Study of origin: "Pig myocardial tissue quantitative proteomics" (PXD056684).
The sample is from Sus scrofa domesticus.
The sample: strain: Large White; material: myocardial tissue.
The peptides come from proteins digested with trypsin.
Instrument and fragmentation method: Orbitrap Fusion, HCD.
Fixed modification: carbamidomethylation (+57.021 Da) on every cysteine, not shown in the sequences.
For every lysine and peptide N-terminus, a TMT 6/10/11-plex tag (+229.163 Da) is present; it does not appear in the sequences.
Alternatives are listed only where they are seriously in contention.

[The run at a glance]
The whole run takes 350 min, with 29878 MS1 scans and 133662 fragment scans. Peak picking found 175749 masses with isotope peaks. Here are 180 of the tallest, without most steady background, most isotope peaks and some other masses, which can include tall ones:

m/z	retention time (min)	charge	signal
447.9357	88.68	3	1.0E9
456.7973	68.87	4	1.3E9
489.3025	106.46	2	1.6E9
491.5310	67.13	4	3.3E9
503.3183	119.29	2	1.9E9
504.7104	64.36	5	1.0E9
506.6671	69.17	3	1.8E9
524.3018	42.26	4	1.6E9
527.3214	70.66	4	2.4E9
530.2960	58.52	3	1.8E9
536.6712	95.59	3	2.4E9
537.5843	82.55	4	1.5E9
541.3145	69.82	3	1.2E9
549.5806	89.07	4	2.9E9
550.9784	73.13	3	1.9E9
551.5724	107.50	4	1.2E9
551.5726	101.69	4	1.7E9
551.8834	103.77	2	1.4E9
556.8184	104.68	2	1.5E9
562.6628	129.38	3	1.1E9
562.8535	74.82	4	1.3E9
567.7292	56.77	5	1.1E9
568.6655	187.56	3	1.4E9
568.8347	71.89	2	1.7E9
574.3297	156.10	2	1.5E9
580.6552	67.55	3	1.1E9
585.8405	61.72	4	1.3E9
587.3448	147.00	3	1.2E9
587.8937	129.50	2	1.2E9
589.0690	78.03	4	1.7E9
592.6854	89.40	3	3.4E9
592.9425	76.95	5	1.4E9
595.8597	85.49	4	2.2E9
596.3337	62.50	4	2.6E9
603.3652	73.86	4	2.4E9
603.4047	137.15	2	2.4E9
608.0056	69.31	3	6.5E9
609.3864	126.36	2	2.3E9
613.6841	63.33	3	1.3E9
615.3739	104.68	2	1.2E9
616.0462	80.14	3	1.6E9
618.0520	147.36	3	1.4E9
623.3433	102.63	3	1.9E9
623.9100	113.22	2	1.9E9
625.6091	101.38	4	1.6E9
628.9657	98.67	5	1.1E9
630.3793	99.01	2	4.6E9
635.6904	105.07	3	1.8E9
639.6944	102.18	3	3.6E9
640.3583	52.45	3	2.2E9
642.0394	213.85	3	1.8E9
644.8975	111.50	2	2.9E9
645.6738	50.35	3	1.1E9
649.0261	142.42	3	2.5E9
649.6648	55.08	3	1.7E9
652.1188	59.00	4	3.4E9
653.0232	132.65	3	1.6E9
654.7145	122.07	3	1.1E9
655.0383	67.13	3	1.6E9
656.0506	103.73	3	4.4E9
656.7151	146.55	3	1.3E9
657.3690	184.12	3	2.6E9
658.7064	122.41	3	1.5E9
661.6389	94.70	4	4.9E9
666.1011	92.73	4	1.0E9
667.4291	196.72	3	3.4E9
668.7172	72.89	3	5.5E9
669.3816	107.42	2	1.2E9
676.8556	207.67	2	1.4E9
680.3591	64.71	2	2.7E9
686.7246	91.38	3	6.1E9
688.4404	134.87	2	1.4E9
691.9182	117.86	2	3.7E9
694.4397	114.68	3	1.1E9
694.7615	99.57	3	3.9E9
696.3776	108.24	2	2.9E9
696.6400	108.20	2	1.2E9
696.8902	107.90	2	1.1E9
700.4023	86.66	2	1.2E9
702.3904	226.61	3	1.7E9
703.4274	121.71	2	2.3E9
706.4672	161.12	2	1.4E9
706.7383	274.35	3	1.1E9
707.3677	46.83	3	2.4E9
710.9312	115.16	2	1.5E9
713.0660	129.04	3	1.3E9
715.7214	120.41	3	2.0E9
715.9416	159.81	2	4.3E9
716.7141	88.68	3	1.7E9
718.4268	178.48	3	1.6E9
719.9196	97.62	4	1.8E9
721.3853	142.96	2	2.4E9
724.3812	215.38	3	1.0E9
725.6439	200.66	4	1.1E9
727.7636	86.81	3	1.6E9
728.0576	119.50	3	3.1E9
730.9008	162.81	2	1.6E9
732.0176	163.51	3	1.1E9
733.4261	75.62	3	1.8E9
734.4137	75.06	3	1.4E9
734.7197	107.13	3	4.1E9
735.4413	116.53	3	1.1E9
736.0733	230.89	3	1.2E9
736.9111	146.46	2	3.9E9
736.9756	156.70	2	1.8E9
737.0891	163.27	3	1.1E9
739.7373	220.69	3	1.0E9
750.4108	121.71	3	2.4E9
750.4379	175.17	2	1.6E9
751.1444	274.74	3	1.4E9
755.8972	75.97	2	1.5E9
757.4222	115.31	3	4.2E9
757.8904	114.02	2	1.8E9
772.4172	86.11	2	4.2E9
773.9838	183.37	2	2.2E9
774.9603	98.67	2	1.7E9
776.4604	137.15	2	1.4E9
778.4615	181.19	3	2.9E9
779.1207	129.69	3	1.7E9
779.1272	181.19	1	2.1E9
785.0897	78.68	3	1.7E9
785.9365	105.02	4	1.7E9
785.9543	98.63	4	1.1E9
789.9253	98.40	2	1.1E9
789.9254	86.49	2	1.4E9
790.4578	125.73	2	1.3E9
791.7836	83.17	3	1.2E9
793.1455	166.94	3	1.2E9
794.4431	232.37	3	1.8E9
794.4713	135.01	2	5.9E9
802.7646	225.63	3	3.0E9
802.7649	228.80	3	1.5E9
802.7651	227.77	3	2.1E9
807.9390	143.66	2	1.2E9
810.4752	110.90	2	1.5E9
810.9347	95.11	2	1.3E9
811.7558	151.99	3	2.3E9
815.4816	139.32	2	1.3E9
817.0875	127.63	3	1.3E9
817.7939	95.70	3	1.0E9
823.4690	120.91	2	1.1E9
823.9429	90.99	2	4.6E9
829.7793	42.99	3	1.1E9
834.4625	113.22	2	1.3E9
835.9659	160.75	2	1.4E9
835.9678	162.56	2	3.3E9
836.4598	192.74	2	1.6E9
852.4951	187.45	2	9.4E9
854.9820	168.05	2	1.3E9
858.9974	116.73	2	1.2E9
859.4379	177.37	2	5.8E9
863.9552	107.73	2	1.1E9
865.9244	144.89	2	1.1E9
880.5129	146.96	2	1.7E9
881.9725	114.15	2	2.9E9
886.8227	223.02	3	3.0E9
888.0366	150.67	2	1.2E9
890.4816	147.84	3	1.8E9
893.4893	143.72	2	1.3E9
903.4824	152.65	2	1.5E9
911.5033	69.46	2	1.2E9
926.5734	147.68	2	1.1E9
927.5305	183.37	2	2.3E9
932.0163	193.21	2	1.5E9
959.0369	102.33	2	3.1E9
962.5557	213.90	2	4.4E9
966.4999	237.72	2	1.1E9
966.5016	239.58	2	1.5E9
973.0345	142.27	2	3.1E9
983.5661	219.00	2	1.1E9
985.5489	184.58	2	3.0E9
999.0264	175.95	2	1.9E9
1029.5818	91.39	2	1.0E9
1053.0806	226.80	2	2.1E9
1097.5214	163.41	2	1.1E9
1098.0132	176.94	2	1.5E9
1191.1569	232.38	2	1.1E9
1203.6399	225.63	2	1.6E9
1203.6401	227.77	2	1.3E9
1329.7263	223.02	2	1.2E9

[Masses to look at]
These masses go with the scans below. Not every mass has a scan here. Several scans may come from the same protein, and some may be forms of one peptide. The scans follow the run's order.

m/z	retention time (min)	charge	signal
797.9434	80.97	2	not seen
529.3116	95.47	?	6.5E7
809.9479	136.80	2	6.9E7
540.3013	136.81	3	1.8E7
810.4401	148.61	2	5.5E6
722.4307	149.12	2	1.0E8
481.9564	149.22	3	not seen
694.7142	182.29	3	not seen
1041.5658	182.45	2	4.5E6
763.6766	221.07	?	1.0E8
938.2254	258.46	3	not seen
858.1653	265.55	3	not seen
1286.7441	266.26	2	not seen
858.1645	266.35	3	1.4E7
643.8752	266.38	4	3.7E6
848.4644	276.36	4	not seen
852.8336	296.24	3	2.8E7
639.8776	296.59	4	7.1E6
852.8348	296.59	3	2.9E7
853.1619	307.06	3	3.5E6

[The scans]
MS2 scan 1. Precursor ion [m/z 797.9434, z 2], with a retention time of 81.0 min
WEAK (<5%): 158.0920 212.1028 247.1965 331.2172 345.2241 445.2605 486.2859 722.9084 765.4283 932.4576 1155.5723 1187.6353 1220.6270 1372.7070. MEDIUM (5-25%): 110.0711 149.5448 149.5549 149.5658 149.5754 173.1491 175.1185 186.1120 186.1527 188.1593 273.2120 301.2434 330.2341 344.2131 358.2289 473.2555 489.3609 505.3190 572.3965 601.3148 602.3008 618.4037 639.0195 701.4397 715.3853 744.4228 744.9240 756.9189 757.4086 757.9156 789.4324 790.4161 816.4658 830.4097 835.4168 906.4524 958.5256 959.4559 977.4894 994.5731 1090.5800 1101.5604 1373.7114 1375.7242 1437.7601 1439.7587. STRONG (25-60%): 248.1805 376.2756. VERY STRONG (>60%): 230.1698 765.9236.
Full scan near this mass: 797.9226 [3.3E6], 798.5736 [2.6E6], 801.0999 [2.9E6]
Peaks accounted for:
376.2756  y1
505.3190  y2
618.4037  y3
994.5731  y7
358.2289  b1
486.2859  b2
601.3148  b3
835.4168  b5
906.4524  b6
977.4894  b7
1090.5800  b8
1220.6270  y9-17
330.2341  a1
789.4324  parent-17(2+)
230.1698  intact tag
Peptide: QQDFSAAIEK - very high
Likely interfering peptide: NEEIDEM[+15.9949]IK (2+), giving b2 473.2555, y2 489.3609, b3 602.3008, b4 715.3853, b5 830.4097, b6 959.4559

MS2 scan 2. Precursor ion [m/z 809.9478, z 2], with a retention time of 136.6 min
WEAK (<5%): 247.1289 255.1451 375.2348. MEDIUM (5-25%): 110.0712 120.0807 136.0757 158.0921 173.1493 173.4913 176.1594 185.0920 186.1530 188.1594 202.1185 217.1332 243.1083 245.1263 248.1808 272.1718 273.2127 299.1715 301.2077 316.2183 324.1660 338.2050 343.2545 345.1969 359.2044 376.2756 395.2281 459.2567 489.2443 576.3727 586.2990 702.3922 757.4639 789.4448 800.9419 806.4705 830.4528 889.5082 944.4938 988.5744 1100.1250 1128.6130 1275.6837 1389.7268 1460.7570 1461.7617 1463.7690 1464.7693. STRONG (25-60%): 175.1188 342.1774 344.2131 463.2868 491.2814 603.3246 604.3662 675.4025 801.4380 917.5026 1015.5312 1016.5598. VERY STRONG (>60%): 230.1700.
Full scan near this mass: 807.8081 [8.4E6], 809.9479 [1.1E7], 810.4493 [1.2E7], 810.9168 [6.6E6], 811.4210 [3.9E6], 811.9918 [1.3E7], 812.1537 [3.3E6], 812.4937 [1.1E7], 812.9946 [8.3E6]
Peaks accounted for:
175.1188  y1
359.2044  y3
603.3246  y5
702.3922  y6
830.4528  y7
944.4938  y8
1015.5312  y9
1128.6130  y10
1275.6837  y11
344.2131  b1
491.2814  b2
604.3662  b3
675.4025  b4
789.4448  b5
917.5026  b6
158.0921  y1-17
245.1263  y2-17
342.1774  y3-17
489.2443  y4-17
586.2990  y5-17
316.2183  a1
463.2868  a2
576.3727  a3
889.5082  a6
800.9419  parent-18(2+)
801.4380  parent-17(2+)
185.0920  internal PS
243.1083  internal NQ
299.1715  internal LAN
120.0807  imm. F
230.1700  intact tag
Peptide: NFLANQVPFPSR - very high

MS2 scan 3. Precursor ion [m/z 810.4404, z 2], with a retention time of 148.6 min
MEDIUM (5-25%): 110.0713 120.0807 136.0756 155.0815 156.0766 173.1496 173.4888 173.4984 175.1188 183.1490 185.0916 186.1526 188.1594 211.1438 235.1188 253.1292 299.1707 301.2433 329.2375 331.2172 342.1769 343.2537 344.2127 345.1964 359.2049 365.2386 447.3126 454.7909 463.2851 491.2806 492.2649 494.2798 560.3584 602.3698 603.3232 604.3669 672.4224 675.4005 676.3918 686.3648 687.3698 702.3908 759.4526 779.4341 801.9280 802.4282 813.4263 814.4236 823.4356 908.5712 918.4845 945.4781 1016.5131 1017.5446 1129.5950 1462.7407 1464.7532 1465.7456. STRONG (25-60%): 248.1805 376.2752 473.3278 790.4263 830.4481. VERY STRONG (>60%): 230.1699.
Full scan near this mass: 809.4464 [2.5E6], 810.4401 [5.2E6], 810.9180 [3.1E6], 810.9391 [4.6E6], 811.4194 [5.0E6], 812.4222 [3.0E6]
Compared with scan 2, this peptide measures about 0.99 Da heavier. The peaks in common include that scan's b2, b3, b4, y1, y3, y5, y6 and y7. Moved by the same mass: scan 2's b5 to 790.4263, b6 to 918.4845, y8 to 945.4781, y9 to 1016.5131, y10 to 1129.5950.
Peaks accounted for:
175.1188  y1
359.2049  y3
603.3232  y5
702.3908  y6
830.4481  y7
945.4781  y8
1016.5131  y9
1129.5950  y10
344.2127  b1
491.2806  b2
604.3669  b3
675.4005  b4
790.4263  b5
918.4845  b6
1017.5446  b7
342.1769  y3-17
813.4263  y7-17
463.2851  a2
801.9280  parent-17(2+)
120.0807  imm. F
230.1699  intact tag
802.4282  parent-17(2+) 13C
Peptide: NFLAN[+0.9840]QVPFPSR - very high

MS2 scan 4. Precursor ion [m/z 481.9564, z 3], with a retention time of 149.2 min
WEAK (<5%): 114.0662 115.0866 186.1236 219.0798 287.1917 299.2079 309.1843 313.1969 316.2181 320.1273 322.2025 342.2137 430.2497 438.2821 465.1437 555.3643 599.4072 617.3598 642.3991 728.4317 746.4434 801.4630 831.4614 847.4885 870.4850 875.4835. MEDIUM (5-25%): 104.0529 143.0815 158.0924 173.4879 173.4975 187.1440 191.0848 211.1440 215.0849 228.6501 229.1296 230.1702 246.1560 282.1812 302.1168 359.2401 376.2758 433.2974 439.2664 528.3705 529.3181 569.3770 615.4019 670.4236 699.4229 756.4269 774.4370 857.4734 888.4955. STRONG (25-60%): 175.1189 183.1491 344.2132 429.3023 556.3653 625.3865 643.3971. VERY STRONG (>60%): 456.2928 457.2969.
Peaks accounted for:
175.1189  y1
246.1560  y2
359.2401  y3
456.2928  y4
228.6501  y4(2+)
569.3770  y5
670.4236  y6
801.4630  y7
888.4955  y8
287.1917  b1
344.2132  b2
457.2969  b3
556.3653  b4
643.3971  b5
774.4370  b6
875.4835  b7
158.0924  y1-17
229.1296  y2-17
342.2137  y3-17
438.2821  y4-18
439.2664  y4-17
870.4850  y8-18
625.3865  b5-18
756.4269  b6-18
857.4734  b7-18
316.2181  a2
429.3023  a3
528.3705  a4
615.4019  a5
746.4434  a6
847.4885  a7
183.1491  internal LP-28
191.0848  internal SM-28
211.1440  internal LP
219.0798  internal SM
282.1812  internal PIA
302.1168  internal SMT-18
320.1273  internal SMT
104.0529  imm. M
230.1702  intact tag
Peptide: GGIVSMTLPIAR - very high

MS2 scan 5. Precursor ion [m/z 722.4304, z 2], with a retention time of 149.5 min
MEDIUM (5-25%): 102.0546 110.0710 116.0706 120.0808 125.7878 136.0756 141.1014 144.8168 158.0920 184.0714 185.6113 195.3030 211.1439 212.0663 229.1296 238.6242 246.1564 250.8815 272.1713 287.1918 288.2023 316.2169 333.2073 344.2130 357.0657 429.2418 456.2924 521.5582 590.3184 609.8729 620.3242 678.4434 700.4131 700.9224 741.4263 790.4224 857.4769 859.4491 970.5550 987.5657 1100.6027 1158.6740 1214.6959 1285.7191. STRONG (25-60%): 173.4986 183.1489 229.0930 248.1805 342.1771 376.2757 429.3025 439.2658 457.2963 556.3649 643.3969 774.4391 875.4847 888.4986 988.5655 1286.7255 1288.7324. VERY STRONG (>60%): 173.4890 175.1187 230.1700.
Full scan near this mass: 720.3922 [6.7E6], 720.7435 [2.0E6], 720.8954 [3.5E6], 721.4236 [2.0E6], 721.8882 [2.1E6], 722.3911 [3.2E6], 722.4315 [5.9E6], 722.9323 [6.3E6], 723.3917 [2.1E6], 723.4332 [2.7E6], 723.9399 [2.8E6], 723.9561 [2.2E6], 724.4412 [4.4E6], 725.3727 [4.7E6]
The same neutral mass as scan 4, at another charge and at about the same time. The peaks in common include scan 4's b4, b5, b6, b7, y1, y2, y4 and y8.
Peaks accounted for:
175.1187  y1
246.1564  y2
456.2924  y4
888.4986  y8
987.5657  y9
287.1918  b1
344.2130  b2
457.2963  b3
556.3649  b4
643.3969  b5
774.4391  b6
875.4847  b7
988.5655  b8
158.0920  y1-17
229.1296  y2-17
439.2658  y4-17
857.4769  b7-18
970.5550  b8-18
316.2169  a2
429.3025  a3
230.1700  intact tag
Peptide: GGIVSMTLPIAR - very high

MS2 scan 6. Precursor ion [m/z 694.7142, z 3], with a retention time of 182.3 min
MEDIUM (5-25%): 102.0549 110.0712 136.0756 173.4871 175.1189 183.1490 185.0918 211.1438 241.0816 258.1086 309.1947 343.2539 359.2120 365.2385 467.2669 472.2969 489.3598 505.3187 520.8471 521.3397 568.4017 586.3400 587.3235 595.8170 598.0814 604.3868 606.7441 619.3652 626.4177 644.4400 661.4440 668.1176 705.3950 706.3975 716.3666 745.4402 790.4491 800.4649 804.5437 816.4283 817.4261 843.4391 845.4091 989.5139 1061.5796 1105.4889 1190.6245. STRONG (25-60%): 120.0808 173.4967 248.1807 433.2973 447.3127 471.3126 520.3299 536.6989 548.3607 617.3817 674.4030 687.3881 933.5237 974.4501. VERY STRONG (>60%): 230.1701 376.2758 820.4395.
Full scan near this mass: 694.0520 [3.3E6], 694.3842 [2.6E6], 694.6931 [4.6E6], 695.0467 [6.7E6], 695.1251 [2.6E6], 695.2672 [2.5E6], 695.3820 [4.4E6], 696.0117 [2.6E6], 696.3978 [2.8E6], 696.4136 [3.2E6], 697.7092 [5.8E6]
Peaks accounted for:
376.2758  y1
433.2973  y2
520.3299  y3
617.3817  y4
309.1947  y4(2+)
674.4030  y5
745.4402  y6
359.2120  b1
472.2969  b2
619.3652  b3
706.3975  b4
820.4395  b5
933.5237  b6
1061.5796  b7
1190.6245  b8
102.0549  imm. E
120.0808  imm. F
230.1701  intact tag
Peptide: ELFSNLQEFAGPSGK - very high
Likely interfering peptide: LEDEEEMNAELTAK (3+), giving y2 447.3127, y3 548.3607, b3 587.3235, y4 661.4440, b4 716.3666, b5 845.4091, b6 974.4501, b7 1105.4889

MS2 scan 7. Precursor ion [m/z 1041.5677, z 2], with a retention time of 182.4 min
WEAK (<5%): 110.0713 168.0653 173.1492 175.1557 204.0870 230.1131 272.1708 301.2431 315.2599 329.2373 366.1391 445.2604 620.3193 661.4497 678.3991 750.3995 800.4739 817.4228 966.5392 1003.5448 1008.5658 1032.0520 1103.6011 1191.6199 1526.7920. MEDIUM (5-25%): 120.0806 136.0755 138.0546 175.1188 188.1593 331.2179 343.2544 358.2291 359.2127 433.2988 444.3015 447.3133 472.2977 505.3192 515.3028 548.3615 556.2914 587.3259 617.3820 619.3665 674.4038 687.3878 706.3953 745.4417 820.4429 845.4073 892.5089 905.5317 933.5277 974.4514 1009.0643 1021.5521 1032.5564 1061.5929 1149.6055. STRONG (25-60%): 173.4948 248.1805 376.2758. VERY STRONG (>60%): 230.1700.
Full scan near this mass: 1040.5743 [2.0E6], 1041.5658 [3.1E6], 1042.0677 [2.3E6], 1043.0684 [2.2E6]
The same neutral mass as scan 6, at another charge and at about the same time. Recurring here: that scan's b5, b6, b7, y1, y2, y4, y5 and y6.
Peaks accounted for:
376.2758  y1
433.2988  y2
617.3820  y4
674.4038  y5
745.4417  y6
892.5089  y7
1021.5521  y8
1149.6055  y9
359.2127  b1
472.2977  b2
619.3665  b3
706.3953  b4
820.4429  b5
933.5277  b6
1061.5929  b7
1003.5448  y8-18
331.2179  a1
444.3015  a2
678.3991  a4
905.5317  a6
1032.5564  parent-18(2+)
120.0806  imm. F
230.1700  intact tag
Peptide: ELFSNLQEFAGPSGK - very high

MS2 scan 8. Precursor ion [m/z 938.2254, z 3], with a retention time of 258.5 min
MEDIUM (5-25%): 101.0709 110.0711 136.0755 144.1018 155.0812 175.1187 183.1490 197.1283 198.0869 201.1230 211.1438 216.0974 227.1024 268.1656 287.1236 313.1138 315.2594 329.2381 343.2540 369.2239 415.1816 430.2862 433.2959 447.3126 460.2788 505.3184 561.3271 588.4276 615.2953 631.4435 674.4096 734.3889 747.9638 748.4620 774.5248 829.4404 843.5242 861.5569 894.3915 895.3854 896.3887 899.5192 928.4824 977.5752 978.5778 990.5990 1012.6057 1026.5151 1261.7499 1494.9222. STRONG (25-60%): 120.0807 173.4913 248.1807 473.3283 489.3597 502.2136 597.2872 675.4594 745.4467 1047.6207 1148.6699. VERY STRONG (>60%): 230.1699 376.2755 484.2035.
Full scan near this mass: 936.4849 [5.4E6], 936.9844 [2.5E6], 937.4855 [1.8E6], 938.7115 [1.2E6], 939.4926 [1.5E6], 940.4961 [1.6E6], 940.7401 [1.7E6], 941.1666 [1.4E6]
Peaks accounted for:
175.1187  y1
631.4435  y3
843.5242  y5
1494.9222  y11
747.9638  y11(2+)
329.2381  b1
460.2788  b2
561.3271  b3
674.4096  b4
745.4467  b5
899.5192  b7
1012.6057  b8
120.0807  imm. F
230.1699  intact tag
748.4620  y11(2+) 13C
Peptide: VMTIAPGLFGTPLLNTLPDKVR with an M+1 precursor - very high

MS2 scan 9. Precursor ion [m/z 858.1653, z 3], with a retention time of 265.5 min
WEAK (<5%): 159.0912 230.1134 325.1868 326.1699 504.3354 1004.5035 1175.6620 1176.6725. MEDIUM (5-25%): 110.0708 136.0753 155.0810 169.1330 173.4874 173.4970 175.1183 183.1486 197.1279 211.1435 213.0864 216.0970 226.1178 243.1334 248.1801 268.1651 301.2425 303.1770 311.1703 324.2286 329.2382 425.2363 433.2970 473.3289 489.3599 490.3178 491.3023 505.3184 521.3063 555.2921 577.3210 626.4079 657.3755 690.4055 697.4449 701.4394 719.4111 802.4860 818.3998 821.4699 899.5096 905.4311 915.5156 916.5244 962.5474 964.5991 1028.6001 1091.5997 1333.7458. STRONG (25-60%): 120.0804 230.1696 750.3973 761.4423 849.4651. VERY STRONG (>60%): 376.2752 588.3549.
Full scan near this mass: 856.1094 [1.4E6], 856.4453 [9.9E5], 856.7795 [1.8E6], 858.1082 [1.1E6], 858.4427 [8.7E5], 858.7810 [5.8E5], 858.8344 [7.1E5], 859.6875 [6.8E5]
Peaks accounted for:
376.2752  y1
491.3023  y2
588.3549  y3
701.4394  y4
802.4860  y5
916.5244  y6
329.2382  b1
577.3210  b3
690.4055  b4
761.4423  b5
915.5156  b7
1028.6001  b8
1175.6620  b9
1333.7458  b11
899.5096  y6-17
626.4079  b4-64
697.4449  b5-64
964.5991  b8-64
301.2425  a1
155.0810  internal PG
183.1486  internal PL-28
211.1435  internal PL
213.0864  internal PD
216.0970  internal NT
226.1178  internal APG
268.1651  internal PGL
324.2286  internal PLL
326.1699  internal LPD
120.0804  imm. F
230.1696  intact tag
1176.6725  b9 13C
Peptide: VM[+15.9949]TIAPGLFGTPLLNTLPDK - very high
Likely interfering peptide: ASFTNVIETQFTVSGLTEDQR (3+), giving y1 175.1183, y2 303.1770, b5 750.3973, y7 818.3998, b6 849.4651, y8 905.4311, b7 962.5474, y9 1004.5035, b8 1091.5997

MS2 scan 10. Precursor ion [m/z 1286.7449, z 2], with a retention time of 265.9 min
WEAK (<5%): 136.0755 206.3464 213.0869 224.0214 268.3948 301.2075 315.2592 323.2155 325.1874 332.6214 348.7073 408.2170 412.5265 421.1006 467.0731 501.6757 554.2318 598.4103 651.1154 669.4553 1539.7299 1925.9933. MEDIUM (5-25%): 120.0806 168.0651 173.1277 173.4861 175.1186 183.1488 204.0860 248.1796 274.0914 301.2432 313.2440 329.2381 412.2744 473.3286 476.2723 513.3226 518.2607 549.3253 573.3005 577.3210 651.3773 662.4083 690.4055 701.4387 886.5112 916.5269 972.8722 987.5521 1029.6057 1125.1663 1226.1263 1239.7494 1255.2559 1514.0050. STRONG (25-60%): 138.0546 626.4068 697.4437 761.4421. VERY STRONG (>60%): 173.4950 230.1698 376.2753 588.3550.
Same neutral mass as scan 9, at another charge and at about the same time. The peaks in common include scan 9's b1, b3, b4, b5, y1, y3, y4 and y6.
Peaks accounted for:
376.2753  y1
588.3550  y3
701.4387  y4
916.5269  y6
1029.6057  y7
1239.7494  y9
329.2381  b1
476.2723  b2
577.3210  b3
690.4055  b4
761.4421  b5
412.2744  b2-64
513.3226  b3-64
626.4068  b4-64
697.4437  b5-64
301.2432  a1
549.3253  a3
662.4083  a4
573.3005  internal PGLFGT
120.0806  imm. F
230.1698  intact tag
Peptide: VM[+15.9949]TIAPGLFGTPLLNTLPDK - very high

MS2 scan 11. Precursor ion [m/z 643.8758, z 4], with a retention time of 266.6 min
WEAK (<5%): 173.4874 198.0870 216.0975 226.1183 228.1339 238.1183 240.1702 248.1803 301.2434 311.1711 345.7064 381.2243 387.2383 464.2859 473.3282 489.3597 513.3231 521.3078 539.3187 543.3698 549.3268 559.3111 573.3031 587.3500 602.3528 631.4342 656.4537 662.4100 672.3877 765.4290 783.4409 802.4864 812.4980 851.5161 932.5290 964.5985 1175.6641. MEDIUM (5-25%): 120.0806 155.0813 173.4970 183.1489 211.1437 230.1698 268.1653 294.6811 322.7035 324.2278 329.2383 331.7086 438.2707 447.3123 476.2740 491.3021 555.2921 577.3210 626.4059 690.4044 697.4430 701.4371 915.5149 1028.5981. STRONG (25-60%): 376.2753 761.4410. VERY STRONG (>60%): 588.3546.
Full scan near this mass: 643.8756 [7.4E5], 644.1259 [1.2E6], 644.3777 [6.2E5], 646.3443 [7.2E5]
The same neutral mass as scan 9, at another charge. Shared peaks include that scan's b7, b8, b9, y1, y2, y3, y4 and y5.
Peaks accounted for:
376.2753  y1
491.3021  y2
588.3546  y3
294.6811  y3(2+)
701.4371  y4
802.4864  y5
329.2383  b1
476.2740  b2
577.3210  b3
690.4044  b4
761.4410  b5
915.5149  b7
1028.5981  b8
1175.6641  b9
513.3231  b3-64
559.3111  b3-18
626.4059  b4-64
672.3877  b4-18
697.4430  b5-64
851.5161  b7-64
964.5985  b8-64
301.2434  a1
549.3268  a3
662.4100  a4
155.0813  internal PG
183.1489  internal PL-28
198.0870  internal NT-18
211.1437  internal PL
216.0975  internal NT
226.1183  internal APG
228.1339  internal LN
268.1653  internal PGL
324.2278  internal PLL
438.2707  internal PLLN
539.3187  internal PLLNT
573.3031  internal PGLFGT
120.0806  imm. F
230.1698  intact tag
Peptide: VM[+15.9949]TIAPGLFGTPLLNTLPDK - very high

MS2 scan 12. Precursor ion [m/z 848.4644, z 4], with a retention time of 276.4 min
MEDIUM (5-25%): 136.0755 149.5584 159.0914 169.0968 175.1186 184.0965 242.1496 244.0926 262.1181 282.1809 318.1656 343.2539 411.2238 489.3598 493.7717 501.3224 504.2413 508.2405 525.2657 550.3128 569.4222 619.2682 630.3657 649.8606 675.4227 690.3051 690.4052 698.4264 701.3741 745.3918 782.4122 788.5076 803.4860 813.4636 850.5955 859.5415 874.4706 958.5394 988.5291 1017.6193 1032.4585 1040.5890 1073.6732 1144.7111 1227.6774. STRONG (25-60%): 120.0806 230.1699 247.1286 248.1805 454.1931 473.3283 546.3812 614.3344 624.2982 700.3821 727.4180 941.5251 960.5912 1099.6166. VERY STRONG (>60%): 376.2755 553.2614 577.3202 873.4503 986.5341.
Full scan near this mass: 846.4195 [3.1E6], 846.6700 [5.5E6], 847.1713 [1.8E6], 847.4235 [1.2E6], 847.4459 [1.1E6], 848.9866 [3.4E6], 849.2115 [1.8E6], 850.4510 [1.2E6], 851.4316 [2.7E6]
Peaks accounted for:
175.1186  y1
577.3202  y5
690.4052  y6
803.4860  y7
1017.6193  y9
698.4264  y13(2+)
614.3344  b4
727.4180  b5
988.5291  b7
120.0806  imm. F
230.1699  intact tag
Peptide: DTPALFNFTTQELSSNPPLATILIPPHAR - high

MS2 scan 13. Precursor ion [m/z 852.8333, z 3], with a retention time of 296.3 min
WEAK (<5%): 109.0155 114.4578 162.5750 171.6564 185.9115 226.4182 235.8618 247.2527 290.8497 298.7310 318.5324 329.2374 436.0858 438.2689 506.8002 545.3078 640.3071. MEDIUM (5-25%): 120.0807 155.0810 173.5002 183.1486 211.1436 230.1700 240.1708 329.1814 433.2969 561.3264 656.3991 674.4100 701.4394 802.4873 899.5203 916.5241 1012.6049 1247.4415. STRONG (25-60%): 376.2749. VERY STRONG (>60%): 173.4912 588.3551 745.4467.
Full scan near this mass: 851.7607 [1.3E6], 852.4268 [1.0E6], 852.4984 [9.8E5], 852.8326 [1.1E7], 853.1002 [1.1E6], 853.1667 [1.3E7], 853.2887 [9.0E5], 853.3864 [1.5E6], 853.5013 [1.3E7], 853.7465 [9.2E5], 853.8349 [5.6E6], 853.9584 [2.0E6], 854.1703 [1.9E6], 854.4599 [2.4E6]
Compared with scan 9, the neutral mass is about 16.00 Da lighter. Shared peaks include scan 9's b1, y1, y3, y4, y5 and y6. Moved by the same mass: that scan's b3 to 561.3264, b4 to 674.4100, b5 to 745.4467, b7 to 899.5203, b8 to 1012.6049.
Peaks accounted for:
376.2749  y1
588.3551  y3
701.4394  y4
802.4873  y5
916.5241  y6
329.2374  b1
561.3264  b3
674.4100  b4
745.4467  b5
899.5203  b7
1012.6049  b8
506.8002  y7-17(2+)
656.3991  b4-18
155.0810  internal PG
183.1486  internal PL-28
211.1436  internal PL
329.1814  internal LNT
438.2689  internal PLLN
120.0807  imm. F
230.1700  intact tag
Peptide: VMTIAPGLFGTPLLNTLPDK - very high

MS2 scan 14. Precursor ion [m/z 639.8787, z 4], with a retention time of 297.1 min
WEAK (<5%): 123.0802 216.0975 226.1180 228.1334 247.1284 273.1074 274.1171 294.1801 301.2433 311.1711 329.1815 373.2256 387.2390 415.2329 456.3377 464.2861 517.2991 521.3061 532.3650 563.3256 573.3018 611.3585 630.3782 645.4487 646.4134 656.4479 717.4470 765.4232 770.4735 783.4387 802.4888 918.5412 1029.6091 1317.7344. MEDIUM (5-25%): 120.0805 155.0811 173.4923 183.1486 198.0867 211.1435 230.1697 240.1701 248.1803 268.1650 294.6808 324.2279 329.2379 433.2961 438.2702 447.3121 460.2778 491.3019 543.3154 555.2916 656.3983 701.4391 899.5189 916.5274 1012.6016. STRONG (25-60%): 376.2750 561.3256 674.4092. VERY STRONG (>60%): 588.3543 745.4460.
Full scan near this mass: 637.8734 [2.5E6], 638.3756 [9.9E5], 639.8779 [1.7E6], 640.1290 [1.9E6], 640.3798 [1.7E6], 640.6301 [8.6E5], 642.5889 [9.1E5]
The same neutral mass as scan 13, in a different charge state. The peaks in common include scan 13's b5, b7, b8, y1, y3, y4, y5 and y6.
Peaks accounted for:
376.2750  y1
491.3019  y2
588.3543  y3
294.6808  y3(2+)
701.4391  y4
802.4888  y5
916.5274  y6
1029.6091  y7
329.2379  b1
460.2778  b2
561.3256  b3
674.4092  b4
745.4460  b5
899.5189  b7
1012.6016  b8
1317.7344  b11
543.3154  b3-18
656.3983  b4-18
301.2433  a1
646.4134  a4
717.4470  a5
155.0811  internal PG
183.1486  internal PL-28
198.0867  internal NT-18
211.1435  internal PL
216.0975  internal NT
226.1180  internal APG
228.1334  internal LN
268.1650  internal PGL
311.1711  internal LNT-18
324.2279  internal PLL
329.1815  internal LNT
415.2329  internal PGLF
438.2702  internal PLLN
573.3018  internal PGLFGT
120.0805  imm. F
230.1697  intact tag
Peptide: VMTIAPGLFGTPLLNTLPDK - very high

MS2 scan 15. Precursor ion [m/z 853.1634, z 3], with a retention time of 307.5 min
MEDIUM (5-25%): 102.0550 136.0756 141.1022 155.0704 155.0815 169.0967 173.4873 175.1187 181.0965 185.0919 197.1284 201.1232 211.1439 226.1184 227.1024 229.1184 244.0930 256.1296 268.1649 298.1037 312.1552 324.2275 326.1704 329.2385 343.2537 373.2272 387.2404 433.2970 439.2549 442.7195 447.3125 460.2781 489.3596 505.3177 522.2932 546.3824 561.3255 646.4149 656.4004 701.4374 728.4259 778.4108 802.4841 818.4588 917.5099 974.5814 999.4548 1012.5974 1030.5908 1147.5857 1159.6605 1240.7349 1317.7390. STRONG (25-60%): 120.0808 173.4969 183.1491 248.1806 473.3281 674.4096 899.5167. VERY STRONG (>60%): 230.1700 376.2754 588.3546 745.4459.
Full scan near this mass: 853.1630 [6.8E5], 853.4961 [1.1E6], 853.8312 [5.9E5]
Relative to scan 14, the neutral mass is about 0.98 Da heavier. The peaks in common include that scan's b5, b7, b8, b11, y1, y3, y4 and y5. Shifted by that mass: that scan's y6 to 917.5099, y7 to 1030.5908.
Peaks accounted for:
376.2754  y1
588.3546  y3
701.4374  y4
802.4841  y5
917.5099  y6
1030.5908  y7
1240.7349  y9
329.2385  b1
460.2781  b2
561.3255  b3
674.4096  b4
745.4459  b5
899.5167  b7
1012.5974  b8
1159.6605  b9
1317.7390  b11
656.4004  b4-18
646.4149  a4
141.1022  internal AP-28
155.0815  internal PG
169.0967  internal AP
183.1491  internal PL-28
201.1232  internal LN[+0.9840]-28
211.1439  internal PL
226.1184  internal APG
229.1184  internal LN[+0.9840]
256.1296  internal GTP
268.1649  internal PGL
324.2275  internal PLL
326.1704  internal LPD
439.2549  internal PLLN[+0.9840]
120.0808  imm. F
230.1700  intact tag
Peptide: VMTIAPGLFGTPLLN[+0.9840]TLPDK - very high

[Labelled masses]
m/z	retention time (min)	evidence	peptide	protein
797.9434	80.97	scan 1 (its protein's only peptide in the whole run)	QQDFSAAIEK	FBXO40 (rests on one peptide)
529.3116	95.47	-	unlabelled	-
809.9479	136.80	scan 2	NFLANQVPFPSR	HSD17B10
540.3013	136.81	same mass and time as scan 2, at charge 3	NFLANQVPFPSR	HSD17B10
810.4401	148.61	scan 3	NFLAN[+0.9840]QVPFPSR	HSD17B10
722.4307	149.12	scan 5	GGIVSMTLPIAR	HSD17B10
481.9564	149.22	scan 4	GGIVSMTLPIAR	HSD17B10
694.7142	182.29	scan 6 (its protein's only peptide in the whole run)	ELFSNLQEFAGPSGK	Methyltransferase type 11 domain-containing protein (A0A8D0QXD1) (rests on one peptide)
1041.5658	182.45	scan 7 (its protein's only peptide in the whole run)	ELFSNLQEFAGPSGK	Methyltransferase type 11 domain-containing protein (A0A8D0QXD1) (rests on one peptide)
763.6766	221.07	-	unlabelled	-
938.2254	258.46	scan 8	VMTIAPGLFGTPLLNTLPDKVR with an M+1 precursor	HSD17B10
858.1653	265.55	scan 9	VM[+15.9949]TIAPGLFGTPLLNTLPDK	HSD17B10
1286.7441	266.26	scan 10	VM[+15.9949]TIAPGLFGTPLLNTLPDK	HSD17B10
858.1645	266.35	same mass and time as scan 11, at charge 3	VM[+15.9949]TIAPGLFGTPLLNTLPDK	HSD17B10
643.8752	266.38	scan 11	VM[+15.9949]TIAPGLFGTPLLNTLPDK	HSD17B10
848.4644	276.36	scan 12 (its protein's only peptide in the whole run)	DTPALFNFTTQELSSNPPLATILIPPHAR	GSK3B (rests on one peptide)
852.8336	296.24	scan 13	VMTIAPGLFGTPLLNTLPDK	HSD17B10
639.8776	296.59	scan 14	VMTIAPGLFGTPLLNTLPDK	HSD17B10
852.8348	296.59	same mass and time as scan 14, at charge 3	VMTIAPGLFGTPLLNTLPDK	HSD17B10
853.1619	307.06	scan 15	VMTIAPGLFGTPLLN[+0.9840]TLPDK	HSD17B10

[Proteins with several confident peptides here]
- Scans 2, 3, 4, 5, 8, 9, 10, 11, 13, 14 and 15: 4 peptides of 3-hydroxyacyl-CoA dehydrogenase type-2 (HSD17B10, A0A8D1WB63). These scans cover residues 205-216 and 225-258 of its 293 residues.